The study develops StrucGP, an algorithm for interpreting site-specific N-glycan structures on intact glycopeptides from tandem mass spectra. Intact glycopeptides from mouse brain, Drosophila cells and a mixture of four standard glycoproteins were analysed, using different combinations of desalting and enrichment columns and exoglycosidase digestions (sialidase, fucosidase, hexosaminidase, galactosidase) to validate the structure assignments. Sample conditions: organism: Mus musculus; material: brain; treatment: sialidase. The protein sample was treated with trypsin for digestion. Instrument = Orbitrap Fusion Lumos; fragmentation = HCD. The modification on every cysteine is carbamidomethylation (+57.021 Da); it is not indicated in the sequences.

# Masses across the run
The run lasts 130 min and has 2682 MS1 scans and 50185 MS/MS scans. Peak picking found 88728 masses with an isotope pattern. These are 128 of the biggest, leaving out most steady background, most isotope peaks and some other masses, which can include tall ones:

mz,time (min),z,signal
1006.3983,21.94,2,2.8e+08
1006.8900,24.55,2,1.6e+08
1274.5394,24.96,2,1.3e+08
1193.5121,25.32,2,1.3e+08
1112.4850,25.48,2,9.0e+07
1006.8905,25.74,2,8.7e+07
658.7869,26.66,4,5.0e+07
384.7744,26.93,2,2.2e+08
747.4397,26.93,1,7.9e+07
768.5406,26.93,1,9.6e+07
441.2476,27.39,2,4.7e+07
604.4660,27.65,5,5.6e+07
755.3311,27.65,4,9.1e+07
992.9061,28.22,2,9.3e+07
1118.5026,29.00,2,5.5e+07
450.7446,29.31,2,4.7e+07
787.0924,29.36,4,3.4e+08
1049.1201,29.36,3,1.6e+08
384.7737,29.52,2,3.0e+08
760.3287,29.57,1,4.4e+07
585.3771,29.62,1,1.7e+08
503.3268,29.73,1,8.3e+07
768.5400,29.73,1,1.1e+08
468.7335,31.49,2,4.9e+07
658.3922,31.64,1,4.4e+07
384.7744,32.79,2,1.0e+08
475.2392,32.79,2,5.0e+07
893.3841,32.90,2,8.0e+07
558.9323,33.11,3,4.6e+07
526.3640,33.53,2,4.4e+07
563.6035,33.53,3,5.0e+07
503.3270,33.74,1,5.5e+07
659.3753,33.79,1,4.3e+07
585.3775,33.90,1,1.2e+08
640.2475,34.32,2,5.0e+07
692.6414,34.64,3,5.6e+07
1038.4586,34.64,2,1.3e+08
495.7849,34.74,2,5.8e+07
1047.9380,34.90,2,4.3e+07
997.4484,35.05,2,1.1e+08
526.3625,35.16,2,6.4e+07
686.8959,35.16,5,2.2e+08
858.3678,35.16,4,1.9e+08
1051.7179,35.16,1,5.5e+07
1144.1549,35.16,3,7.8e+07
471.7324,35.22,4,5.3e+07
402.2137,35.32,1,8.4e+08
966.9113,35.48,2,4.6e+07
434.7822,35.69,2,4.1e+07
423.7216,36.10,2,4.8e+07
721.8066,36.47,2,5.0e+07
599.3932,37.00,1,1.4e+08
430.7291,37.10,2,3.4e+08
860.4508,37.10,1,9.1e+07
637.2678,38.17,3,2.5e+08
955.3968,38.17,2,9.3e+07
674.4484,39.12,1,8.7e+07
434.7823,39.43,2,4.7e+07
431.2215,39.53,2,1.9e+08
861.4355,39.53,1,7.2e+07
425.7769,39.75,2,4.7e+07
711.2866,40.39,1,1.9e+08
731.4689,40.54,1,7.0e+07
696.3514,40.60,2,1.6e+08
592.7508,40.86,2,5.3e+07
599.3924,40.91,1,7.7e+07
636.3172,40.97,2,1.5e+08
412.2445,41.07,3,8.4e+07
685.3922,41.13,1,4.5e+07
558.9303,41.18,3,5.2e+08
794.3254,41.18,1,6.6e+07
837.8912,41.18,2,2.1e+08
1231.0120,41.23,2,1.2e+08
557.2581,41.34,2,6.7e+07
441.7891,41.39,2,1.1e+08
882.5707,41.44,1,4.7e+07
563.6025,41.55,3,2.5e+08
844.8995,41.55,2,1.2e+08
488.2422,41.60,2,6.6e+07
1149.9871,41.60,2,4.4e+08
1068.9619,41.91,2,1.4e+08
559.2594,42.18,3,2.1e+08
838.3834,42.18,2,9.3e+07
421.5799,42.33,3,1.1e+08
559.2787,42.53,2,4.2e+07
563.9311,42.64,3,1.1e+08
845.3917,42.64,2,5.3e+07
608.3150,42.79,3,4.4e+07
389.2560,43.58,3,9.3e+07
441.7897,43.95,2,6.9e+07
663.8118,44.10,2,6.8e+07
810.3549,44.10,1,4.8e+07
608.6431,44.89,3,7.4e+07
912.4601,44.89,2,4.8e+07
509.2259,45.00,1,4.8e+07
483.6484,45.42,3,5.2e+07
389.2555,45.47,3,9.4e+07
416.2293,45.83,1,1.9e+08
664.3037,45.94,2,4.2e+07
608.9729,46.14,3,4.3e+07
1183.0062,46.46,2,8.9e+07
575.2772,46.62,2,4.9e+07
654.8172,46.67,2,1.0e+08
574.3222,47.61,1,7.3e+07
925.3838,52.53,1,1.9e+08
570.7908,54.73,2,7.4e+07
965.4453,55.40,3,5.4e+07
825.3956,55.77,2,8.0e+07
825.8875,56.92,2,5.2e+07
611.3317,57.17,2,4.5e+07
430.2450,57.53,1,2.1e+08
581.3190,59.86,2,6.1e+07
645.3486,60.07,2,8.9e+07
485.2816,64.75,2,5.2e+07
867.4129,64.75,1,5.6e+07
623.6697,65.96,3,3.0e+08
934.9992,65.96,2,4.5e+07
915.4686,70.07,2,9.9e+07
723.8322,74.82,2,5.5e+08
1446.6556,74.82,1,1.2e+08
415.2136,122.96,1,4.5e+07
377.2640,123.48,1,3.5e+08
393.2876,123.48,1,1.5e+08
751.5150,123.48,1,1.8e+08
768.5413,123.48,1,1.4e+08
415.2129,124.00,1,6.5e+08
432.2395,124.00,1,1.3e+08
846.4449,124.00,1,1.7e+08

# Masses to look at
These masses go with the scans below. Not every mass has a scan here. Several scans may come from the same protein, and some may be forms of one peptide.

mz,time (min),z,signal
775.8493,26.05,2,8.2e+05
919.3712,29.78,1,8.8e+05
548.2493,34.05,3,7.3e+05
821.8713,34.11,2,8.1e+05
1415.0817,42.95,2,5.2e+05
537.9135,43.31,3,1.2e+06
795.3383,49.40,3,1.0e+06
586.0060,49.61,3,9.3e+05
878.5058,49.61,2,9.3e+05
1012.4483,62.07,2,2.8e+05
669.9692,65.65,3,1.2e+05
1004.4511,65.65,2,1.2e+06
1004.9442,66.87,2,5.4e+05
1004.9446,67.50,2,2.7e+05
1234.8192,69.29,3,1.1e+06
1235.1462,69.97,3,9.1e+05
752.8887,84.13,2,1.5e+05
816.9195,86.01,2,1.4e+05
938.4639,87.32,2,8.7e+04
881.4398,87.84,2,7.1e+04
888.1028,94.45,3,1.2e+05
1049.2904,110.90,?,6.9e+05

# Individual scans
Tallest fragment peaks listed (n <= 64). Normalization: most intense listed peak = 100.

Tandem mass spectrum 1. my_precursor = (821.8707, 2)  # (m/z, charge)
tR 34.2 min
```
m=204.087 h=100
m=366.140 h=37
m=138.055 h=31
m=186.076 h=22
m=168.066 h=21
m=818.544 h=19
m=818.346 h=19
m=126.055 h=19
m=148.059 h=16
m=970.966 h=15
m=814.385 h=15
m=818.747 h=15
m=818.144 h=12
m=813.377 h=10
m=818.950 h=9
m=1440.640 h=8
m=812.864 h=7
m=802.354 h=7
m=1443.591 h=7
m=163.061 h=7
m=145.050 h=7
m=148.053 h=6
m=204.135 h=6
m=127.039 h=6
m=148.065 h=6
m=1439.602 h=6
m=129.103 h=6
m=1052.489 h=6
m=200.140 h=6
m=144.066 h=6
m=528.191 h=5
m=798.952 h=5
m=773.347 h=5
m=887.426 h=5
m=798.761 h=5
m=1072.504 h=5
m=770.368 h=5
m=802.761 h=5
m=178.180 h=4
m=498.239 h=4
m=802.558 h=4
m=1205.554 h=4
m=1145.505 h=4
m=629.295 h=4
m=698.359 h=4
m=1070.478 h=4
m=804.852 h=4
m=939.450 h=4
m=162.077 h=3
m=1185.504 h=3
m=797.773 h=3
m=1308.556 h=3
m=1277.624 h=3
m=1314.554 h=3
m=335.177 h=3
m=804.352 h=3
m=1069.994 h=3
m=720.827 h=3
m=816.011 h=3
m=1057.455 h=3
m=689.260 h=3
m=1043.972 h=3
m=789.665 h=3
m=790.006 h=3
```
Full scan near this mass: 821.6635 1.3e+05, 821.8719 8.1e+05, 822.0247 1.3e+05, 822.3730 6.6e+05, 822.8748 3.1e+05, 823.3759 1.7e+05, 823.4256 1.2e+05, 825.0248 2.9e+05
Peak assignments:
y2 +GK 204.14
y3 +M 335.18
y4 +Y 498.24
y6 +TV 698.36
y7 +D 813.38
y9 +Q[+0.9840]D 1057.46
y10 +Q 1185.50
y11 +E 1314.55
y12 +E 1443.59
b2 +AK 200.14
b10 1145.51
b11 +Y 1308.56
b12 +M 1439.60
y1-H2O 129.10
precursor-H2O²⁺ 812.86
Proposed sequence: AKEEQQ[+0.9840]DDTVYMGK, probability 0.85; AKEEQ[+0.9840]QDDTVYMGK, probability 0.05
The site of the modification is ambiguous.

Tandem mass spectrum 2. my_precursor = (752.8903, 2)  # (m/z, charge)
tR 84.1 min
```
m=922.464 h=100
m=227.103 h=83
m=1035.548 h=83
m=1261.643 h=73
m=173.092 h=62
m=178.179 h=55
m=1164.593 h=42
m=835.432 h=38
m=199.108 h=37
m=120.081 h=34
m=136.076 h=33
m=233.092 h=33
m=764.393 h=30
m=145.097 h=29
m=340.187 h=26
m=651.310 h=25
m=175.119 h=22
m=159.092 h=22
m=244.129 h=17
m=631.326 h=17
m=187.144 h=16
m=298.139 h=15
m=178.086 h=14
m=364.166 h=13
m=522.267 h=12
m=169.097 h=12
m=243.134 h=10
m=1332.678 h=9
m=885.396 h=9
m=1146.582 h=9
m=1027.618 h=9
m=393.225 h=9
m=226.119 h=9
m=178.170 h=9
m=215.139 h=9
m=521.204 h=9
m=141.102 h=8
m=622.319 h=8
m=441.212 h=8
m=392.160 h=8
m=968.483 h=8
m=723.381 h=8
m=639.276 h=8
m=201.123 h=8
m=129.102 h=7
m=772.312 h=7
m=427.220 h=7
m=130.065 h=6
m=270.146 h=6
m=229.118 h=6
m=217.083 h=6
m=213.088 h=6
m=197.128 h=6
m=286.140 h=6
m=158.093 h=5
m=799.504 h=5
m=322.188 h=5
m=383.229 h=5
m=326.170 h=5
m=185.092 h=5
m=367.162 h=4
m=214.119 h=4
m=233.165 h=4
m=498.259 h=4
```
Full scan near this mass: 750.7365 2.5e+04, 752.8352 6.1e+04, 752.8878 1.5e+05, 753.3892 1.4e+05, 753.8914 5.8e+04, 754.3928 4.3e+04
Peak assignments:
y1 +R 175.12
y2 +F 322.19
y3 +A 393.23
y4 +E 522.27
y5 +E 651.31
y6 +L 764.39
y7 +A 835.43
y8 +S 922.46
y9 +L 1035.55
y10 +E 1164.59
y11 +P 1261.64
y11²⁺ 631.33
y12 +A 1332.68
b2 +TA 173.09
b3 +A 244.13
y1-NH3 158.09
y10-H2O 1146.58
y11-H2O²⁺ 622.32
b3-H2O 226.12
a2 145.10
internal AP-CO 141.10
internal AP 169.10
internal PE-CO 199.11
internal LS 201.12
internal EL-CO 215.14
internal PE 227.10
internal EL 243.13
internal APE 298.14
internal PEL 340.19
internal PELS 427.22
internal PELSA 498.26
immonium F 120.08
Proposed sequence: TAAPELSALEEAFR, probability 0.99

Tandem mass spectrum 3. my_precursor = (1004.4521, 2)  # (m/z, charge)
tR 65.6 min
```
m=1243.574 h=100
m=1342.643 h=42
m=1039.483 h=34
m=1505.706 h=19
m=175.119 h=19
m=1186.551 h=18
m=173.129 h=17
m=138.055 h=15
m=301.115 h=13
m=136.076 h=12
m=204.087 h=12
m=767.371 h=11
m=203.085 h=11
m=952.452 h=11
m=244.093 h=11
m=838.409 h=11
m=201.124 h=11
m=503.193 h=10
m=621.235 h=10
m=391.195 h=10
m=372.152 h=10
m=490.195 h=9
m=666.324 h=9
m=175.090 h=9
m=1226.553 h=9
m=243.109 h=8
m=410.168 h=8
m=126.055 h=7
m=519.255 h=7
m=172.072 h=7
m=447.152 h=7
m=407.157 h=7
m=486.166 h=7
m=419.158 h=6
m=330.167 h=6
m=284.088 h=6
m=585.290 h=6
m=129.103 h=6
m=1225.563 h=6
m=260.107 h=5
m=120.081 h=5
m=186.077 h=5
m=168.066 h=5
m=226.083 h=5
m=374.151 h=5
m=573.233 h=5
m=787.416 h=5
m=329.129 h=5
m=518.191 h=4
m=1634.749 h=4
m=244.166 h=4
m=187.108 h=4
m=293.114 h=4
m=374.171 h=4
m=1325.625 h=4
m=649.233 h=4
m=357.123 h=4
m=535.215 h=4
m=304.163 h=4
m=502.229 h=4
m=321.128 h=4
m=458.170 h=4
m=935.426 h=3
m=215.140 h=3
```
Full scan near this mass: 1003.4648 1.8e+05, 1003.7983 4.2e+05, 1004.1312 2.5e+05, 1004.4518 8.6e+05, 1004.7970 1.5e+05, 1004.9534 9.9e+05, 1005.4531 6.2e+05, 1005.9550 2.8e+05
Peak assignments:
y1 +R 175.12
y2 +E 304.16
y3 +S 391.20
y4 +Q 519.26
y5 +F 666.32
y6 +T 767.37
y7 +A 838.41
y8 +N 952.45
y9 +S 1039.48
y10 +F 1186.55
y11 +G 1243.57
y12 +V 1342.64
y13 +Y 1505.71
y14 +E 1634.75
b2 +MA 203.09
b3 +G 260.11
b4 +N 374.15
b5 +E 503.19
y3-NH3 374.17
y4-NH3 502.23
y8-NH3 935.43
y11-H2O 1225.56
y11-NH3 1226.55
y12-NH3 1325.63
b4-NH3 357.12
b5-NH3 486.17
b6-NH3 649.23
a2 175.09
internal GN 172.07
internal NE-H2O 226.08
internal AGN 243.11
internal NE 244.09
internal EY 293.11
internal GNE 301.12
internal AGNE 372.15
internal NEY 407.16
immonium F 120.08
immonium Y 136.08
Proposed sequence: MAGNEYVGFSNATFQSER, probability 0.99

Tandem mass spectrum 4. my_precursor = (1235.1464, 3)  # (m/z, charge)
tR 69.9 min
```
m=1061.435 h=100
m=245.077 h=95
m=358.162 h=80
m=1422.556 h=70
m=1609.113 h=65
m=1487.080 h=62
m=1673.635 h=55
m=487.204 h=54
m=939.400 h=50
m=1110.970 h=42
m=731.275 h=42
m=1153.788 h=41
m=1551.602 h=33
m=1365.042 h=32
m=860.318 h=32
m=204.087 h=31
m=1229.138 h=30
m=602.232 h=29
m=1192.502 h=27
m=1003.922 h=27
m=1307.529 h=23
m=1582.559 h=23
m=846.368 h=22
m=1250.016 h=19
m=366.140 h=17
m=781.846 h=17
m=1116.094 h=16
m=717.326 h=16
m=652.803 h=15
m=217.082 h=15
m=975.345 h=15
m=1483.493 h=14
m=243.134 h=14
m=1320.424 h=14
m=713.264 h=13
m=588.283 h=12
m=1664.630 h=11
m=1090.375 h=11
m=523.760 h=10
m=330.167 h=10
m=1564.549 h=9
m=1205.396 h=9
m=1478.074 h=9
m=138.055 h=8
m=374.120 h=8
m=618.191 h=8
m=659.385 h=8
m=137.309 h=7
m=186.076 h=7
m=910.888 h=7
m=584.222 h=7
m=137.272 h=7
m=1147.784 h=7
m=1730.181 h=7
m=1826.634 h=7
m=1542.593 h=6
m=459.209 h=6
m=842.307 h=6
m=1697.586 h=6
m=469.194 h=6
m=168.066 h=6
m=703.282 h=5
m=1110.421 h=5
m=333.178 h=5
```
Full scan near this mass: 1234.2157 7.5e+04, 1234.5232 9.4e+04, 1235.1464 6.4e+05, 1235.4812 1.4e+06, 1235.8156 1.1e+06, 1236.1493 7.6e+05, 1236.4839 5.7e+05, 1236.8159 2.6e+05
Peak assignments:
y3 +GEK 333.18
y6 +GLR 659.39
y9²⁺ +EEE 523.76
y10²⁺ +E 588.28
y11²⁺ +E 652.80
y12²⁺ +E 717.33
y13²⁺ +E 781.85
y14²⁺ +E 846.37
y15²⁺ +E 910.89
y16²⁺ +G 939.40
y17²⁺ +E 1003.92
y18²⁺ +D 1061.44
y19²⁺ +V 1110.97
y20²⁺ +Y 1192.50
y21²⁺ +D 1250.02
y22²⁺ +D 1307.53
y23²⁺ +D 1365.04
y24²⁺ +D 1422.56
y25²⁺ +E 1487.08
y26²⁺ +E 1551.60
y27²⁺ +D 1609.11
y28²⁺ +Q[+0.9840] 1673.64
y28³⁺ 1116.09
y29²⁺ +I 1730.18
y29³⁺ 1153.79
b2 +DE 245.08
b3 +I 358.16
b4 +Q[+0.9840] 487.20
b5 +D 602.23
b6 +E 731.28
b7 +E 860.32
b8 +D 975.35
b9 +D 1090.38
b10 +D 1205.40
b11 +D 1320.42
b12 +Y 1483.49
b13 +V 1582.56
b14 +D 1697.59
b15 +E 1826.63
y25-H2O²⁺ 1478.07
y26-H2O²⁺ 1542.59
y28-H2O²⁺ 1664.63
b4-H2O 469.19
b5-H2O 584.22
b6-H2O 713.26
b7-H2O 842.31
b13-H2O 1564.55
a2 217.08
a3 330.17
a4 459.21
a6 703.28
precursor-H2O³⁺ 1229.14
internal EI 243.13
internal Q[+0.9840]DE 374.12
Proposed sequence: DEIQ[+0.9840]DEEDDDDYVDEGEEEEEEEEEGLRGEK, probability 0.99

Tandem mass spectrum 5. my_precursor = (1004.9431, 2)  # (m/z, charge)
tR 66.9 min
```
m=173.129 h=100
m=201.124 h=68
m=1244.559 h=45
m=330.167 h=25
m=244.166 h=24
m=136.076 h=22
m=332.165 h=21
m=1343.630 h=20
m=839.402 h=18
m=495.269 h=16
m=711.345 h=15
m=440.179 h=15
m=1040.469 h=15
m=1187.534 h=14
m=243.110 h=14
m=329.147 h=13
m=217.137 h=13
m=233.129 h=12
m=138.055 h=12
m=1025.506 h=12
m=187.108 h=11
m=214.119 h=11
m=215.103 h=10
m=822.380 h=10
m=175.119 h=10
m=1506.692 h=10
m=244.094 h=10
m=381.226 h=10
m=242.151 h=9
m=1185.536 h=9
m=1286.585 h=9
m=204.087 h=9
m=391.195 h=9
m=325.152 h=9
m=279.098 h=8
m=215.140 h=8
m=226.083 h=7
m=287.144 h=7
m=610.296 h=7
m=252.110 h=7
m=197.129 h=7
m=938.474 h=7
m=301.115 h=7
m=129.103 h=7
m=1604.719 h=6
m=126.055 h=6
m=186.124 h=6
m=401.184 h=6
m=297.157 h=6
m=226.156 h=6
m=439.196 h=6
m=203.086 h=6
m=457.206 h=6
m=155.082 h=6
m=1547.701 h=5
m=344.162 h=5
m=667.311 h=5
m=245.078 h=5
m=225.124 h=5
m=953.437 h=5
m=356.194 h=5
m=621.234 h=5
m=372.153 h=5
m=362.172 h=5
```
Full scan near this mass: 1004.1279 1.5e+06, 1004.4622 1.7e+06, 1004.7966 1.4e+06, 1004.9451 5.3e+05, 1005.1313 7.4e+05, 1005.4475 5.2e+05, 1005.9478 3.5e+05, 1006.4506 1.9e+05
Relative to scan 3, this peptide measures about 0.98 Da heavier. Recurring here: scan 3's b2, y1 and y3. Moved by the same mass: that scan's y5 to 667.31, y8 to 953.44, y9 to 1040.47, y10 to 1187.53, y11 to 1244.56.
Peak assignments:
y1 +R 175.12
y3 +SE 391.20
y5 +FQ[+0.9840] 667.31
y8 +NAT 953.44
y9 +S 1040.47
y10 +F 1187.53
y11 +G 1244.56
y12 +V 1343.63
y13 +Y 1506.69
b2 +MA 203.09
internal AGN 243.11
internal GNE 301.12
internal AGNE 372.15
immonium Y 136.08
Proposed sequence: MAGNEYVGFSNATFQ[+0.9840]SER, probability 0.95

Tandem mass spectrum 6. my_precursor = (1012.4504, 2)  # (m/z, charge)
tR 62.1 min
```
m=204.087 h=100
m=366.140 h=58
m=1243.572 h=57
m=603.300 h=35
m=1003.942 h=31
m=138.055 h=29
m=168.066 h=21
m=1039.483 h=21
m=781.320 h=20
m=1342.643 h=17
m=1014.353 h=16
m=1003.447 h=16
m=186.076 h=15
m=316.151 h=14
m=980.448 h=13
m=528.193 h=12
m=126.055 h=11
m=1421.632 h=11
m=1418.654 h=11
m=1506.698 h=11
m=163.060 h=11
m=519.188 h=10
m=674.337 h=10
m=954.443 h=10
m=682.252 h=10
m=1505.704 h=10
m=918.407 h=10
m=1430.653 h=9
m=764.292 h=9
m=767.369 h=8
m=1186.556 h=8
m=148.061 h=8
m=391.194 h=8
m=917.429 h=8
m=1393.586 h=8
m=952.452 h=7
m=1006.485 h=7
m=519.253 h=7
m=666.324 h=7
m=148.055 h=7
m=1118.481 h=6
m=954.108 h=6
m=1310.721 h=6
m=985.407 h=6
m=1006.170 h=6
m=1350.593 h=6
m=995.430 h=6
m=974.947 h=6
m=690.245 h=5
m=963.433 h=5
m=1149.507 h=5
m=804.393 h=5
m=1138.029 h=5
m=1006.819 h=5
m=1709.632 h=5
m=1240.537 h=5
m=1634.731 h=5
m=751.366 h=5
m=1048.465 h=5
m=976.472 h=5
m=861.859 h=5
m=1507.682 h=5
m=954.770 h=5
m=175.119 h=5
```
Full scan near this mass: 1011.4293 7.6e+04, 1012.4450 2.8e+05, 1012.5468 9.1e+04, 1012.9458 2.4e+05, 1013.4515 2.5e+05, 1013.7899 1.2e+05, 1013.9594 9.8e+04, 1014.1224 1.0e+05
Compared with scan 3, the neutral mass is about 16.00 Da heavier. Recurring here: scan 3's y5, y6, y8, y9, y10, y11, y12 and y13. Moved by the same mass: scan 3's b5 to 519.19.
Peak assignments:
y1 +R 175.12
y3 +SE 391.19
y4 +Q 519.25
y5 +F 666.32
y6 +T 767.37
y8 +NA 952.45
y9 +S 1039.48
y10 +F 1186.56
y11 +G 1243.57
y12 +V 1342.64
y13 +Y 1505.70
b5 519.19
b6 +Y 682.25
b7 +V 781.32
b9 +GF 985.41
b7-NH3 764.29
precursor-CH4SO²⁺ 980.45
precursor-H2O²⁺ 1003.45
precursor-NH3²⁺ 1003.94
y13 13C 1506.70
Proposed sequence: M[+15.9949]AGNEYVGFSNATFQSER, probability 0.99

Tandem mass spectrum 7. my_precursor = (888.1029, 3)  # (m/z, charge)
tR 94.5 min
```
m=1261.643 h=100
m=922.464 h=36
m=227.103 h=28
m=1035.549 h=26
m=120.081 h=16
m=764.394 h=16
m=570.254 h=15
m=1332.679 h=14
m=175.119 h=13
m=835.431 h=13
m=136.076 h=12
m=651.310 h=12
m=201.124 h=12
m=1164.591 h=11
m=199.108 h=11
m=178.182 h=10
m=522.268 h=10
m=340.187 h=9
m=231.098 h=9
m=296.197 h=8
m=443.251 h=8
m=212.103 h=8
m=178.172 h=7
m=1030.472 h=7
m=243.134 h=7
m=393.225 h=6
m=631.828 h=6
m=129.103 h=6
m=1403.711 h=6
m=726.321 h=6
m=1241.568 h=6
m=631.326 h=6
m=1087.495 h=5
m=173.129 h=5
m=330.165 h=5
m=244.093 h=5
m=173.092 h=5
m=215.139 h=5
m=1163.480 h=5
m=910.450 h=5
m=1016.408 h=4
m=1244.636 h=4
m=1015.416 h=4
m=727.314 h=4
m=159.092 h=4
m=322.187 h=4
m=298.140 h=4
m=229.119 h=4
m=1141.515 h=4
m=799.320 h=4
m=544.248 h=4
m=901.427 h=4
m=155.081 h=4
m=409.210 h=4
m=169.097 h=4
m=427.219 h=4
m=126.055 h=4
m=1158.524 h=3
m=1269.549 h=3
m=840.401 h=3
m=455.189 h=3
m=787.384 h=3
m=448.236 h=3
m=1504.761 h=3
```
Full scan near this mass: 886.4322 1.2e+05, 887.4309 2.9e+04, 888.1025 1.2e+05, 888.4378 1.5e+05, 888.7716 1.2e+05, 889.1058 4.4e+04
Compared with scan 2, the neutral mass is about 1157.52 Da heavier. Recurring here: scan 2's y6, y7, y8, y9, y10, y11, y11²⁺ and y12.
Peak assignments:
y1 +R 175.12
y2 +F 322.19
y3 +A 393.23
y4 +E 522.27
y5 +E 651.31
y6 +L 764.39
y7 +A 835.43
y8 +S 922.46
y9 +L 1035.55
y10 +E 1164.59
y11 +P 1261.64
y11²⁺ 631.33
y12 +A 1332.68
y13 +A 1403.71
y14 +T 1504.76
b2 +LS 201.12
b4 +LE 443.25
b8 787.38
b9 +N 901.43
b10 +E 1030.47
b11 +G 1087.50
b12 +A 1158.52
y7-H2O²⁺ 409.21
b3-H2O 296.20
b13-H2O 1241.57
a2 173.13
internal AT-H2O 155.08
internal AP 169.10
internal AT 173.09
internal PE-CO 199.11
internal LE-CO 215.14
internal PE 227.10
internal LE 243.13
internal NE 244.09
internal APE 298.14
internal SLE 330.17
internal PEL 340.19
internal PELS 427.22
immonium F 120.08
y11²⁺ 13C 631.83
Proposed sequence: LSLESEGANEGATAAPELSALEEAFR, probability 0.99

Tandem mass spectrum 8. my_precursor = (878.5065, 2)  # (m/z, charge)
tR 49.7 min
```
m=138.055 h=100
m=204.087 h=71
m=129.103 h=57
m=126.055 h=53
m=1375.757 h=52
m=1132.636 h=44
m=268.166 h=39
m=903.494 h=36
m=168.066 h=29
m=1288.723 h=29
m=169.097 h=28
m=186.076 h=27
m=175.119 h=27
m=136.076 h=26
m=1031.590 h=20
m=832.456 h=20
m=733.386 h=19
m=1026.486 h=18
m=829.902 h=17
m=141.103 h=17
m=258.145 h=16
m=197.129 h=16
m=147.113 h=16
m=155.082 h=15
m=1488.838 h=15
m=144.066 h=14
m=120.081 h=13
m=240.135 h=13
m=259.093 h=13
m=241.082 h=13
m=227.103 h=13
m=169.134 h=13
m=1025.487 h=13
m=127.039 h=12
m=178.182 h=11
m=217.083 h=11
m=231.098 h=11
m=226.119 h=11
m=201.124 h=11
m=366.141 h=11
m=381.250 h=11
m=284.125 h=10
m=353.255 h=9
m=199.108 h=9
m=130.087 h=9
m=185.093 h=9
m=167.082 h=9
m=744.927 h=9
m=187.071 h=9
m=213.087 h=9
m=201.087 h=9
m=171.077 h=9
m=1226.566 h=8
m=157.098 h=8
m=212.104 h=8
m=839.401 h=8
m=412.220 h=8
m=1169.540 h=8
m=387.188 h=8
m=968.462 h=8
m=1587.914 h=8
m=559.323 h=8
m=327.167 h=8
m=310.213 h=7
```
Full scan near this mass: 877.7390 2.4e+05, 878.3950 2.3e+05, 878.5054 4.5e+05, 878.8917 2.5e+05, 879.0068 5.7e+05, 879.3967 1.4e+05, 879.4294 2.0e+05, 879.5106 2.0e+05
Peak assignments:
y1 +R 175.12
y5 559.32
y7 +SS 733.39
y8 +V 832.46
y9 +A 903.49
y10 +K 1031.59
y11 +T 1132.64
y13 +GV 1288.72
y14 +S 1375.76
y15 +I 1488.84
y15²⁺ 744.93
y16 +V 1587.91
b2 +AP 169.10
b3 +V 268.17
b4 +I 381.25
a2 141.10
a4 353.26
internal ISG-H2O 240.14
internal ISG 258.15
internal PVI 310.21
Proposed sequence: APVISGVTKAVSSPTVSR, probability 0.99

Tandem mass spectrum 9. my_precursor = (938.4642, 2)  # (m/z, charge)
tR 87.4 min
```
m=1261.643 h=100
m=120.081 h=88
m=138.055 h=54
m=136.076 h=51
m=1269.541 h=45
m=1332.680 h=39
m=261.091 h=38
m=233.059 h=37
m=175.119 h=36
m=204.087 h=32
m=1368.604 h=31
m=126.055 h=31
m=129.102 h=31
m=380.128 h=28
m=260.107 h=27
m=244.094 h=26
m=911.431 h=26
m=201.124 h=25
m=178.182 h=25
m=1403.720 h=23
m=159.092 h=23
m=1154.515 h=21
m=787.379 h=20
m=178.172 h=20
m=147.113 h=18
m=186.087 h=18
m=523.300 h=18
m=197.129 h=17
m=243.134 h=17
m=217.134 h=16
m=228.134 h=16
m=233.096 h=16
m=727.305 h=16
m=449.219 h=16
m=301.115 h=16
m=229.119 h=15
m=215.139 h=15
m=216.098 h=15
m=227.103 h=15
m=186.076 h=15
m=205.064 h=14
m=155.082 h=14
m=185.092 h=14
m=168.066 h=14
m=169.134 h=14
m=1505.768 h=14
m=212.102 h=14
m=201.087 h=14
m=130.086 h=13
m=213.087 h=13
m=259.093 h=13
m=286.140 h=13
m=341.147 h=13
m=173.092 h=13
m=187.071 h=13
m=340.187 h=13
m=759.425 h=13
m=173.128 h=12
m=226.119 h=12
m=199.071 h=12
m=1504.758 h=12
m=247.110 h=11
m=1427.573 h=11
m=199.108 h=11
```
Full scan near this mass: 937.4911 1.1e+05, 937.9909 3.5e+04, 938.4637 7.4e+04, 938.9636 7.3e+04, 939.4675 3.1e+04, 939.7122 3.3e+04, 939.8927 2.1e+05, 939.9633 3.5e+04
Against scan 2, this peptide measures about 371.15 Da heavier. Shared peaks include that scan's y1, y11 and y12.
Peak assignments:
y1 +R 175.12
y11 1261.64
y12 +A 1332.68
y13 +A 1403.72
y14 +T 1504.76
b2 +NE 244.09
b3 +G 301.12
a2 216.10
internal PEL 340.19
immonium F 120.08
y14 13C 1505.77
Proposed sequence: NEGATAAPELSALEEAFR, probability 0.80

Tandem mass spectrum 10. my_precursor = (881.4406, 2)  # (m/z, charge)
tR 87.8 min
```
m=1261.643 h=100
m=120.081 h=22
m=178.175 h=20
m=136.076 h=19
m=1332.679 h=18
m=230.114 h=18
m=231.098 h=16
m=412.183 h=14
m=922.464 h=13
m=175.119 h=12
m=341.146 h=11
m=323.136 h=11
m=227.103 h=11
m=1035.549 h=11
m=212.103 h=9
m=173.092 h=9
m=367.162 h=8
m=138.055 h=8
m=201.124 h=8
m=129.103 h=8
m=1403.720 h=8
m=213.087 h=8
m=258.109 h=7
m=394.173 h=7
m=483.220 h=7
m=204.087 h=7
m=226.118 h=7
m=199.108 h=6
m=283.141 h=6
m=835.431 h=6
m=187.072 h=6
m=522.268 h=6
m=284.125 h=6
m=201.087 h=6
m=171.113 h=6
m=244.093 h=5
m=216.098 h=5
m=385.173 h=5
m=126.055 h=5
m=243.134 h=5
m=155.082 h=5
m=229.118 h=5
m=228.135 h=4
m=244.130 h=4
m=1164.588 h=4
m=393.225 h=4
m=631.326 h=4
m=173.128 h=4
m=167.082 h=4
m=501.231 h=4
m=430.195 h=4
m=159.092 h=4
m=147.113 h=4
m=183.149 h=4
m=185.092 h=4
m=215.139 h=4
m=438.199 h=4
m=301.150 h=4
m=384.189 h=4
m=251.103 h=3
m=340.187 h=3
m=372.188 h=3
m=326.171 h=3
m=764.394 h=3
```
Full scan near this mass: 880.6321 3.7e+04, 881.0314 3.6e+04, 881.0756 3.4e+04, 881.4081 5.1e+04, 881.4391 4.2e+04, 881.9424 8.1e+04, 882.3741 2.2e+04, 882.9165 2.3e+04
Relative to scan 2, this peptide measures about 257.10 Da heavier. Shared peaks include that scan's y6, y7, y8, y9, y10, y11, y11²⁺ and y12. Moved by the same mass: scan 2's b2 to 430.20 (b5 here), b3 to 501.23 (b6 here).
Peak assignments:
y1 +R 175.12
y3 +AF 393.23
y4 +E 522.27
y6 +LE 764.39
y7 +A 835.43
y8 +S 922.46
y9 +L 1035.55
y10 +E 1164.59
y11 +P 1261.64
y11²⁺ 631.33
y12 +A 1332.68
y13 +A 1403.72
b2 +EG 187.07
b3 +A 258.11
b5 +TA 430.20
b6 +A 501.23
b4-H2O 341.15
b5-H2O 412.18
b6-H2O 483.22
a3 230.11
internal AT-H2O 155.08
internal AT 173.09
internal LS-CO 173.13
internal PE-CO 199.11
internal EA 201.09
internal LS 201.12
internal EL-CO 215.14
internal ATA-H2O 226.12
internal PE 227.10
internal EL 243.13
internal ATA 244.13
internal GATA 301.15
internal PEL 340.19
immonium F 120.08
Proposed sequence: EGATAAPELSALEEAFR, probability 0.99

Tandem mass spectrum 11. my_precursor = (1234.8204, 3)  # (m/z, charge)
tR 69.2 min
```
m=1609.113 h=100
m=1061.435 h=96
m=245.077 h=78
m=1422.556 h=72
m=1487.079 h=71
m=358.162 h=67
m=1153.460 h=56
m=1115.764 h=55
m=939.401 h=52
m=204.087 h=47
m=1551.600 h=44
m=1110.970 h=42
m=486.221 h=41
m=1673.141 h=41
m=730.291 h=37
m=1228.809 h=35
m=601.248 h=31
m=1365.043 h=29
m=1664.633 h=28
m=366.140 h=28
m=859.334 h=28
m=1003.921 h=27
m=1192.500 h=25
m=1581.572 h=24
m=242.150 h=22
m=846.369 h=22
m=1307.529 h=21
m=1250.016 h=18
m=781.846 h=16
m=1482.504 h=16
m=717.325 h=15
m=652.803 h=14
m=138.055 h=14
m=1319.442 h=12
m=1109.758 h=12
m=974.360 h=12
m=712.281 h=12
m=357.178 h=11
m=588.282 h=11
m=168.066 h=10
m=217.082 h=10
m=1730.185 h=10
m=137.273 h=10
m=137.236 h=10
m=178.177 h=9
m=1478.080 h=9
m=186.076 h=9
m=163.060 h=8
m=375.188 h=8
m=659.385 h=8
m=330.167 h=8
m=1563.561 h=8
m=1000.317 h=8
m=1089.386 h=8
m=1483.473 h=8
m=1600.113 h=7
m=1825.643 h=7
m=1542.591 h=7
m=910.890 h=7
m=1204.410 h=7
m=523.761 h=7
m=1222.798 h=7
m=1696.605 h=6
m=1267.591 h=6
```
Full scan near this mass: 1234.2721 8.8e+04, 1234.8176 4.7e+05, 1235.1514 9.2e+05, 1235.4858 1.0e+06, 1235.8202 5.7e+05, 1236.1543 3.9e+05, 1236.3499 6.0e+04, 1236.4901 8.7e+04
Against scan 4, the neutral mass is about 0.98 Da lighter. The peaks in common include scan 4's y20²⁺, y21²⁺, y22²⁺, y23²⁺, y24²⁺, y25²⁺, y26²⁺ and y27²⁺. Moved by the same mass: scan 4's b4 to 486.22, b5 to 601.25, b6 to 730.29, b7 to 859.33, b8 to 974.36.
Peak assignments:
y6 659.39
y9²⁺ +EEE 523.76
y10²⁺ +E 588.28
y11²⁺ +E 652.80
y12²⁺ +E 717.33
y13²⁺ +E 781.85
y14²⁺ +E 846.37
y15²⁺ +E 910.89
y16²⁺ +G 939.40
y17²⁺ +E 1003.92
y18²⁺ +D 1061.44
y19²⁺ +V 1110.97
y20²⁺ +Y 1192.50
y21²⁺ +D 1250.02
y22²⁺ +D 1307.53
y23²⁺ +D 1365.04
y24²⁺ +D 1422.56
y25²⁺ +E 1487.08
y26²⁺ +E 1551.60
y27²⁺ +D 1609.11
y28²⁺ +Q 1673.14
y28³⁺ 1115.76
y29³⁺ +I 1153.46
b2 +DE 245.08
b3 +I 358.16
b4 +Q 486.22
b5 +D 601.25
b6 +E 730.29
b7 +E 859.33
b8 +D 974.36
b9 +D 1089.39
b10 +D 1204.41
b11 +D 1319.44
b12 +Y 1482.50
b13 +V 1581.57
b14 +D 1696.61
b15 +E 1825.64
y25-H2O²⁺ 1478.08
y26-H2O²⁺ 1542.59
y27-H2O²⁺ 1600.11
y28-NH3²⁺ 1664.63
b6-H2O 712.28
b13-H2O 1563.56
a2 217.08
a3 330.17
precursor-H2O³⁺ 1228.81
internal IQ 242.15
internal IQD 357.18
Proposed sequence: DEIQDEEDDDDYVDEGEEEEEEEEEGLRGEK, probability 0.99

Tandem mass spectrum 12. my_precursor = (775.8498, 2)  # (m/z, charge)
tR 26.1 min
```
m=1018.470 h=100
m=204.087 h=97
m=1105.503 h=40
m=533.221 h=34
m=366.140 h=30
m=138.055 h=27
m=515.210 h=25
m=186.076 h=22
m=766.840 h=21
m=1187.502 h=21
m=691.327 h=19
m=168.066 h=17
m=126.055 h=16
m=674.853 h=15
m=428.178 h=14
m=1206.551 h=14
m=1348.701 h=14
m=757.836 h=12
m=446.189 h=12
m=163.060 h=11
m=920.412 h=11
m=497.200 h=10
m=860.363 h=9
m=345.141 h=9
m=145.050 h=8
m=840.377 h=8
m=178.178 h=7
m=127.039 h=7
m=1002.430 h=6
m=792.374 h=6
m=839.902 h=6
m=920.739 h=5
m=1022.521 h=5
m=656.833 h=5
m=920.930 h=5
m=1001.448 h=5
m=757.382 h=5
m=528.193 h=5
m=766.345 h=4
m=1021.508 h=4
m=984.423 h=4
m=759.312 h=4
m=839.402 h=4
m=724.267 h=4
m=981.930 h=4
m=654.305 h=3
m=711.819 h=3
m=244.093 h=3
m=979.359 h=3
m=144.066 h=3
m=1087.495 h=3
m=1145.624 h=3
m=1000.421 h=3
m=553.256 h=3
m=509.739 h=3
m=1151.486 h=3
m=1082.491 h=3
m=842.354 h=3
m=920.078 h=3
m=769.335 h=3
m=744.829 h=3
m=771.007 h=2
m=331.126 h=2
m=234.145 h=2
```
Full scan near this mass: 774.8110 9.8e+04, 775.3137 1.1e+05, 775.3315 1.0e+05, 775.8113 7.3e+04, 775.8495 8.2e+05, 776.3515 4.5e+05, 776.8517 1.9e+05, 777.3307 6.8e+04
Peak assignments:
y2 +SK 234.15
y7 691.33
y8 +T 792.37
y10 +PE 1018.47
y10²⁺ 509.74
y11 +S 1105.50
y11²⁺ 553.26
y12 +T 1206.55
y13²⁺ +T 654.31
y14²⁺ +D 711.82
b3 +GAD 244.09
b4 +T 345.14
b5 +T 446.19
b6 +S 533.22
b8 +PE 759.31
b9 +T 860.36
y10-NH3 1001.45
y11-H2O 1087.50
b5-H2O 428.18
b6-H2O 515.21
b9-H2O 842.35
precursor-H2O²⁺ 766.84
Proposed sequence: GADTTSPETPDSSASK, probability 0.99

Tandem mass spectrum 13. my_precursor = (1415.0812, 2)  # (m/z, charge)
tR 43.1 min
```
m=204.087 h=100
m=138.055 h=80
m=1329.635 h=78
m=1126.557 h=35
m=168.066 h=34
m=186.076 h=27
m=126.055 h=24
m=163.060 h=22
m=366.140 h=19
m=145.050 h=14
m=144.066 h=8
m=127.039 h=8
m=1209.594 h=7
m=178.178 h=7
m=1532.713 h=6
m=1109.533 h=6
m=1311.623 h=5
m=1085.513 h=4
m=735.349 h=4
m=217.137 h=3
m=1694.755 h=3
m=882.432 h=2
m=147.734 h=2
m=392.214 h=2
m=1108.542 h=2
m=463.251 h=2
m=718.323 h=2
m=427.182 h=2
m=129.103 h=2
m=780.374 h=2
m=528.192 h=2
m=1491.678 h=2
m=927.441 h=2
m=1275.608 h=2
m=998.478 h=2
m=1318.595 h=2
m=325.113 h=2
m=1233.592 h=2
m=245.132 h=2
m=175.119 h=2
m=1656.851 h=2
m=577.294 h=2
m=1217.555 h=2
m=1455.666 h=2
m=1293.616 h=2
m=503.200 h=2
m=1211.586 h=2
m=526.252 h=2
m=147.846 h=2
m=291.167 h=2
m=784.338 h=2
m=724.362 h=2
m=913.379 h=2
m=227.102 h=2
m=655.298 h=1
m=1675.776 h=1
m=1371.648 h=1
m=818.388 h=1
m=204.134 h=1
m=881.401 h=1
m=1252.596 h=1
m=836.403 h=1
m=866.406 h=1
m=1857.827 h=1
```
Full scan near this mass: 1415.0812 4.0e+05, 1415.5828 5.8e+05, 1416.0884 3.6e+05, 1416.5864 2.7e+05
Peak assignments:
y2 +GK 204.13
y3 +S 291.17
y4 +T 392.21
y5 +A 463.25
y6 +N 577.29
y7 +F 724.36
y9 +SA 882.43
b2 +ML 245.13
b7 735.35
b8 +T 836.40
y1-H2O 129.10
b7-NH3 718.32
b8-H2O 818.39
a2 217.14
HexNAc fragment 138.06
HexNAc fragment 144.07
HexNAc-2H2O 168.07
HexNAc-H2O 186.08
HexNAc 204.09
HexHexNAc 366.14
Hex2HexNAc 528.19
Y0 1126.56
Y1 1329.64
Y2 1532.71
Y3 1694.76
Proposed sequence: MLSAFN[+1702.5813]ATSGK, probability 0.90

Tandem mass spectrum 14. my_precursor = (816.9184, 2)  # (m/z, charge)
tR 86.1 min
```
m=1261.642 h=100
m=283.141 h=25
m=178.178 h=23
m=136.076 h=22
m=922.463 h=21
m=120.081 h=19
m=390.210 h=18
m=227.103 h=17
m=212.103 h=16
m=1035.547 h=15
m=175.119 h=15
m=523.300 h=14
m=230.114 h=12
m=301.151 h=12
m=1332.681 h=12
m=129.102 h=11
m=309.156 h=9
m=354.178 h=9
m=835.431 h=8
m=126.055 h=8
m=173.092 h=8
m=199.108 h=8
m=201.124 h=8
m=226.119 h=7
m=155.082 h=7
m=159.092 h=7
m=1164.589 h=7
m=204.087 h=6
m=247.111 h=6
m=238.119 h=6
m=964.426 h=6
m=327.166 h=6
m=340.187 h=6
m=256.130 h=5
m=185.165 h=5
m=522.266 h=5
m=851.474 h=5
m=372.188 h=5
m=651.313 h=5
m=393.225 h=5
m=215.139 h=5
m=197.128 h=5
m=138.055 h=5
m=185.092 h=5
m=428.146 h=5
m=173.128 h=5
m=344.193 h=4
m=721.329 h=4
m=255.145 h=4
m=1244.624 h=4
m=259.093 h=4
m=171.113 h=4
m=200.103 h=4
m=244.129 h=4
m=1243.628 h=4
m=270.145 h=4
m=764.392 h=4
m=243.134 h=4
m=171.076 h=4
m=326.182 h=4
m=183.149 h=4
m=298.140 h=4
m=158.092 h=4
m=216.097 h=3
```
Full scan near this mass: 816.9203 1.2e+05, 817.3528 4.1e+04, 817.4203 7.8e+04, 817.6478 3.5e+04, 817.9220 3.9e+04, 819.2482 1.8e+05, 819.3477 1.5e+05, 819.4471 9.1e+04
Relative to scan 2, the neutral mass is about 128.06 Da heavier. Shared peaks include that scan's y5, y6, y7, y8, y9, y10, y11 and y12. Shifted by that mass: that scan's b2 to 301.15 (b4 here), b3 to 372.19 (b5 here).
Peak assignments:
y1 +R 175.12
y3 +AF 393.23
y4 +E 522.27
y5 +E 651.31
y6 +L 764.39
y7 +A 835.43
y8 +S 922.46
y9 +L 1035.55
y10 +E 1164.59
y11 +P 1261.64
y12 +A 1332.68
b3 +GAT 230.11
b4 +A 301.15
b5 +A 372.19
y1-NH3 158.09
y11-H2O 1243.63
y11-NH3 1244.62
b3-H2O 212.10
b4-H2O 283.14
b5-H2O 354.18
a5 344.19
internal AT-H2O 155.08
internal AT 173.09
internal LS-CO 173.13
internal PE-CO 199.11
internal LS 201.12
internal EL-CO 215.14
internal ATA-H2O 226.12
internal PE 227.10
internal EL 243.13
internal ATA 244.13
internal EE 259.09
internal APE 298.14
internal PEL 340.19
immonium F 120.08
Proposed sequence: GATAAPELSALEEAFR, probability 0.99

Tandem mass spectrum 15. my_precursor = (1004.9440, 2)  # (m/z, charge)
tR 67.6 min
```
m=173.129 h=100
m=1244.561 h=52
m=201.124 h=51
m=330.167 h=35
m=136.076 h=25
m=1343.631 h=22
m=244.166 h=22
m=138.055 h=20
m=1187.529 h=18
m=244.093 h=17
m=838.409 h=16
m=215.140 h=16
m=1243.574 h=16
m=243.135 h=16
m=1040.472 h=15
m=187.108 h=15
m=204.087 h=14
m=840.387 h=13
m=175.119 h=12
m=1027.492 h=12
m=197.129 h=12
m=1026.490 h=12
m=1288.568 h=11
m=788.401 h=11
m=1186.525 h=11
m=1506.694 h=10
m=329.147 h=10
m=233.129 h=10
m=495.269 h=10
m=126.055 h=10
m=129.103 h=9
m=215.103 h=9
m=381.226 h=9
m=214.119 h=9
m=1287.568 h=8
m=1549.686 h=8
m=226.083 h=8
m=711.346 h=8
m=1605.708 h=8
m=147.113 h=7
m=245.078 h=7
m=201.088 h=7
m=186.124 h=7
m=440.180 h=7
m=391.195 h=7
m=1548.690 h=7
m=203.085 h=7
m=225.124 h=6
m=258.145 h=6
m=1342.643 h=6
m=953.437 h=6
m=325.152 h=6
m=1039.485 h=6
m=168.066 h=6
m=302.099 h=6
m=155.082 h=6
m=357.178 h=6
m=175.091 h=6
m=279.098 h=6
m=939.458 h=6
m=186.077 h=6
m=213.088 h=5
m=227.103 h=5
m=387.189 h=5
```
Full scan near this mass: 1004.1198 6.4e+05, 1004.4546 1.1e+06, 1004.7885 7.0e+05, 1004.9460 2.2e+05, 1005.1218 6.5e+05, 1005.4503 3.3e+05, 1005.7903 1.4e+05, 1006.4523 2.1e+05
Same precursor as scan 5. A modification may sit on another residue here, which would move the fragments between the two sites. Shared peaks include scan 5's y1, y3, y8, y9, y10, y11, y12 and y13.
Peak assignments:
y1 +R 175.12
y3 +SE 391.20
y7 838.41
y8 +N[+0.9840] 953.44
y9 +S 1040.47
y10 +F 1187.53
y11 +G 1244.56
y12 +V 1343.63
y13 +Y 1506.69
b2 +MA 203.09
a2 175.09
immonium Y 136.08
Proposed sequence: MAGNEYVGFSN[+0.9840]ATFQSER, probability 0.95

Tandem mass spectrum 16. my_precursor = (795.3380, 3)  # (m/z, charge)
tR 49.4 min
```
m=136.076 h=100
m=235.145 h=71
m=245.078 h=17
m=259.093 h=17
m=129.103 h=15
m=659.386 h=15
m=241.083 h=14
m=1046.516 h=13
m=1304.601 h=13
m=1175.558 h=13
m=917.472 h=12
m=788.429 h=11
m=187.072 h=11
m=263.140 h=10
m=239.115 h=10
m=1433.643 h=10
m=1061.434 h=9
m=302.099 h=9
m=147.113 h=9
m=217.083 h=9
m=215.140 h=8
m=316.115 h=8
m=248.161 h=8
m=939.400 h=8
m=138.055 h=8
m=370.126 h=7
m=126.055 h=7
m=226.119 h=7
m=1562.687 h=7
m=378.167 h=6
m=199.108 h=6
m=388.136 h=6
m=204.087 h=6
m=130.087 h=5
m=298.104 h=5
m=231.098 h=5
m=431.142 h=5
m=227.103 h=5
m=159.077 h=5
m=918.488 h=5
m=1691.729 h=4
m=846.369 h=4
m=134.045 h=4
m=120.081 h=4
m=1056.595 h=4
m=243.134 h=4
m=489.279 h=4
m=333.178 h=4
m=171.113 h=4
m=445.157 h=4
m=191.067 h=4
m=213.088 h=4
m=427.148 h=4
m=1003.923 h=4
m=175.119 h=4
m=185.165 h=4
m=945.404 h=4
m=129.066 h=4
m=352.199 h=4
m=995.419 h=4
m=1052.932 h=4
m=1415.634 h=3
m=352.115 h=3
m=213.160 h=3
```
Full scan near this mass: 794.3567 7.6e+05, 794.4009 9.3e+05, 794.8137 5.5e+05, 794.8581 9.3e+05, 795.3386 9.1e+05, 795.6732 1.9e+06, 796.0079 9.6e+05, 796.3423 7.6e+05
Relative to scan 11, this peptide measures about 1318.45 Da lighter. Recurring here: scan 11's y6, y14²⁺, y16²⁺, y17²⁺ and y18²⁺. Shifted by that mass: that scan's b14 to 378.17 (b3 here).
Peak assignments:
y1 +K 147.11
y3 +GE 333.18
y4 +R 489.28
y6 +GL 659.39
y7 +E 788.43
y8 +E 917.47
y9 +E 1046.52
y10 +E 1175.56
y11 +E 1304.60
y12 +E 1433.64
y13 +E 1562.69
y14 +E 1691.73
y14²⁺ 846.37
y16²⁺ +GE 939.40
y17²⁺ +E 1003.92
y18²⁺ +D 1061.43
b2 +YV 263.14
b3 +D 378.17
y1-H2O 129.10
y1-NH3 130.09
y12-H2O 1415.63
y18-NH3²⁺ 1052.93
a2 235.15
internal EG-CO 159.08
internal GL 171.11
internal EG 187.07
internal DE-CO 217.08
internal EE-CO 231.10
internal EE-H2O 241.08
internal DE 245.08
internal EE 259.09
internal EGE-H2O 298.10
internal DEG 302.10
internal EGE 316.12
internal EEE-H2O 370.13
internal EEE 388.14
internal DEGE 431.14
internal EGEE 445.16
immonium Y 136.08
Proposed sequence: YVDEGEEEEEEEEEGLRGEK, probability 0.99

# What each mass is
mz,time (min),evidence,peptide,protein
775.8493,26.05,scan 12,GADTTSPETPDSSASK,Dctn1
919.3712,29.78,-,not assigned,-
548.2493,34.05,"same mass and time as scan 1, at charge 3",AKEEQQ[+0.9840]DDTVYMGK (site uncertain),Dctn1
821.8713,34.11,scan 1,AKEEQQ[+0.9840]DDTVYMGK (site uncertain),Dctn1
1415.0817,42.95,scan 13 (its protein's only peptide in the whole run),MLSAFN[+1702.5813]ATSGK,Fam234b (rests on one peptide)
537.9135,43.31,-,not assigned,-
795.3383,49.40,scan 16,YVDEGEEEEEEEEEGLRGEK,Anp32e
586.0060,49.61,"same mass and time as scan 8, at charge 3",APVISGVTKAVSSPTVSR,Tppp
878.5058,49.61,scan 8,APVISGVTKAVSSPTVSR,Tppp
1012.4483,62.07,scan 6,M[+15.9949]AGNEYVGFSNATFQSER,Gls
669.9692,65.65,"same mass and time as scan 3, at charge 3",MAGNEYVGFSNATFQSER,Gls
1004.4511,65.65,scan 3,MAGNEYVGFSNATFQSER,Gls
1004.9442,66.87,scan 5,MAGNEYVGFSNATFQ[+0.9840]SER,Gls
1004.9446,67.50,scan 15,MAGNEYVGFSN[+0.9840]ATFQSER,Gls
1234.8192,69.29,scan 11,DEIQDEEDDDDYVDEGEEEEEEEEEGLRGEK,Anp32e
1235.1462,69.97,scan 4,DEIQ[+0.9840]DEEDDDDYVDEGEEEEEEEEEGLRGEK,Anp32e
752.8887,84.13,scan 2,TAAPELSALEEAFR,Tppp
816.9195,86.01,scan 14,GATAAPELSALEEAFR,Tppp
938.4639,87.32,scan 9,NEGATAAPELSALEEAFR (uncertain),"Tppp, if the peptide is right"
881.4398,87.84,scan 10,EGATAAPELSALEEAFR,Tppp
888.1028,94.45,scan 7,LSLESEGANEGATAAPELSALEEAFR,Tppp
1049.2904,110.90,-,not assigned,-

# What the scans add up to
- Scans 1 and 12: 2 peptides of Dynactin subunit 1 (Dctn1, O08788). These scans cover residues 100-115 and 1237-1250 of its 1281 residues.
- Scans 2, 7, 8, 10 and 14: 5 peptides of Tubulin polymerization-promoting protein (Tppp, Q7TQD2). These scans cover residues 30-55 and 147-164 of its 218 residues. Scan 9 may belong here too.
- Scans 4, 11 and 16: 2 peptides of Acidic leucine-rich nuclear phosphoprotein 32 family member E (Anp32e, P97822). These scans cover residues 216-246 of its 260 residues.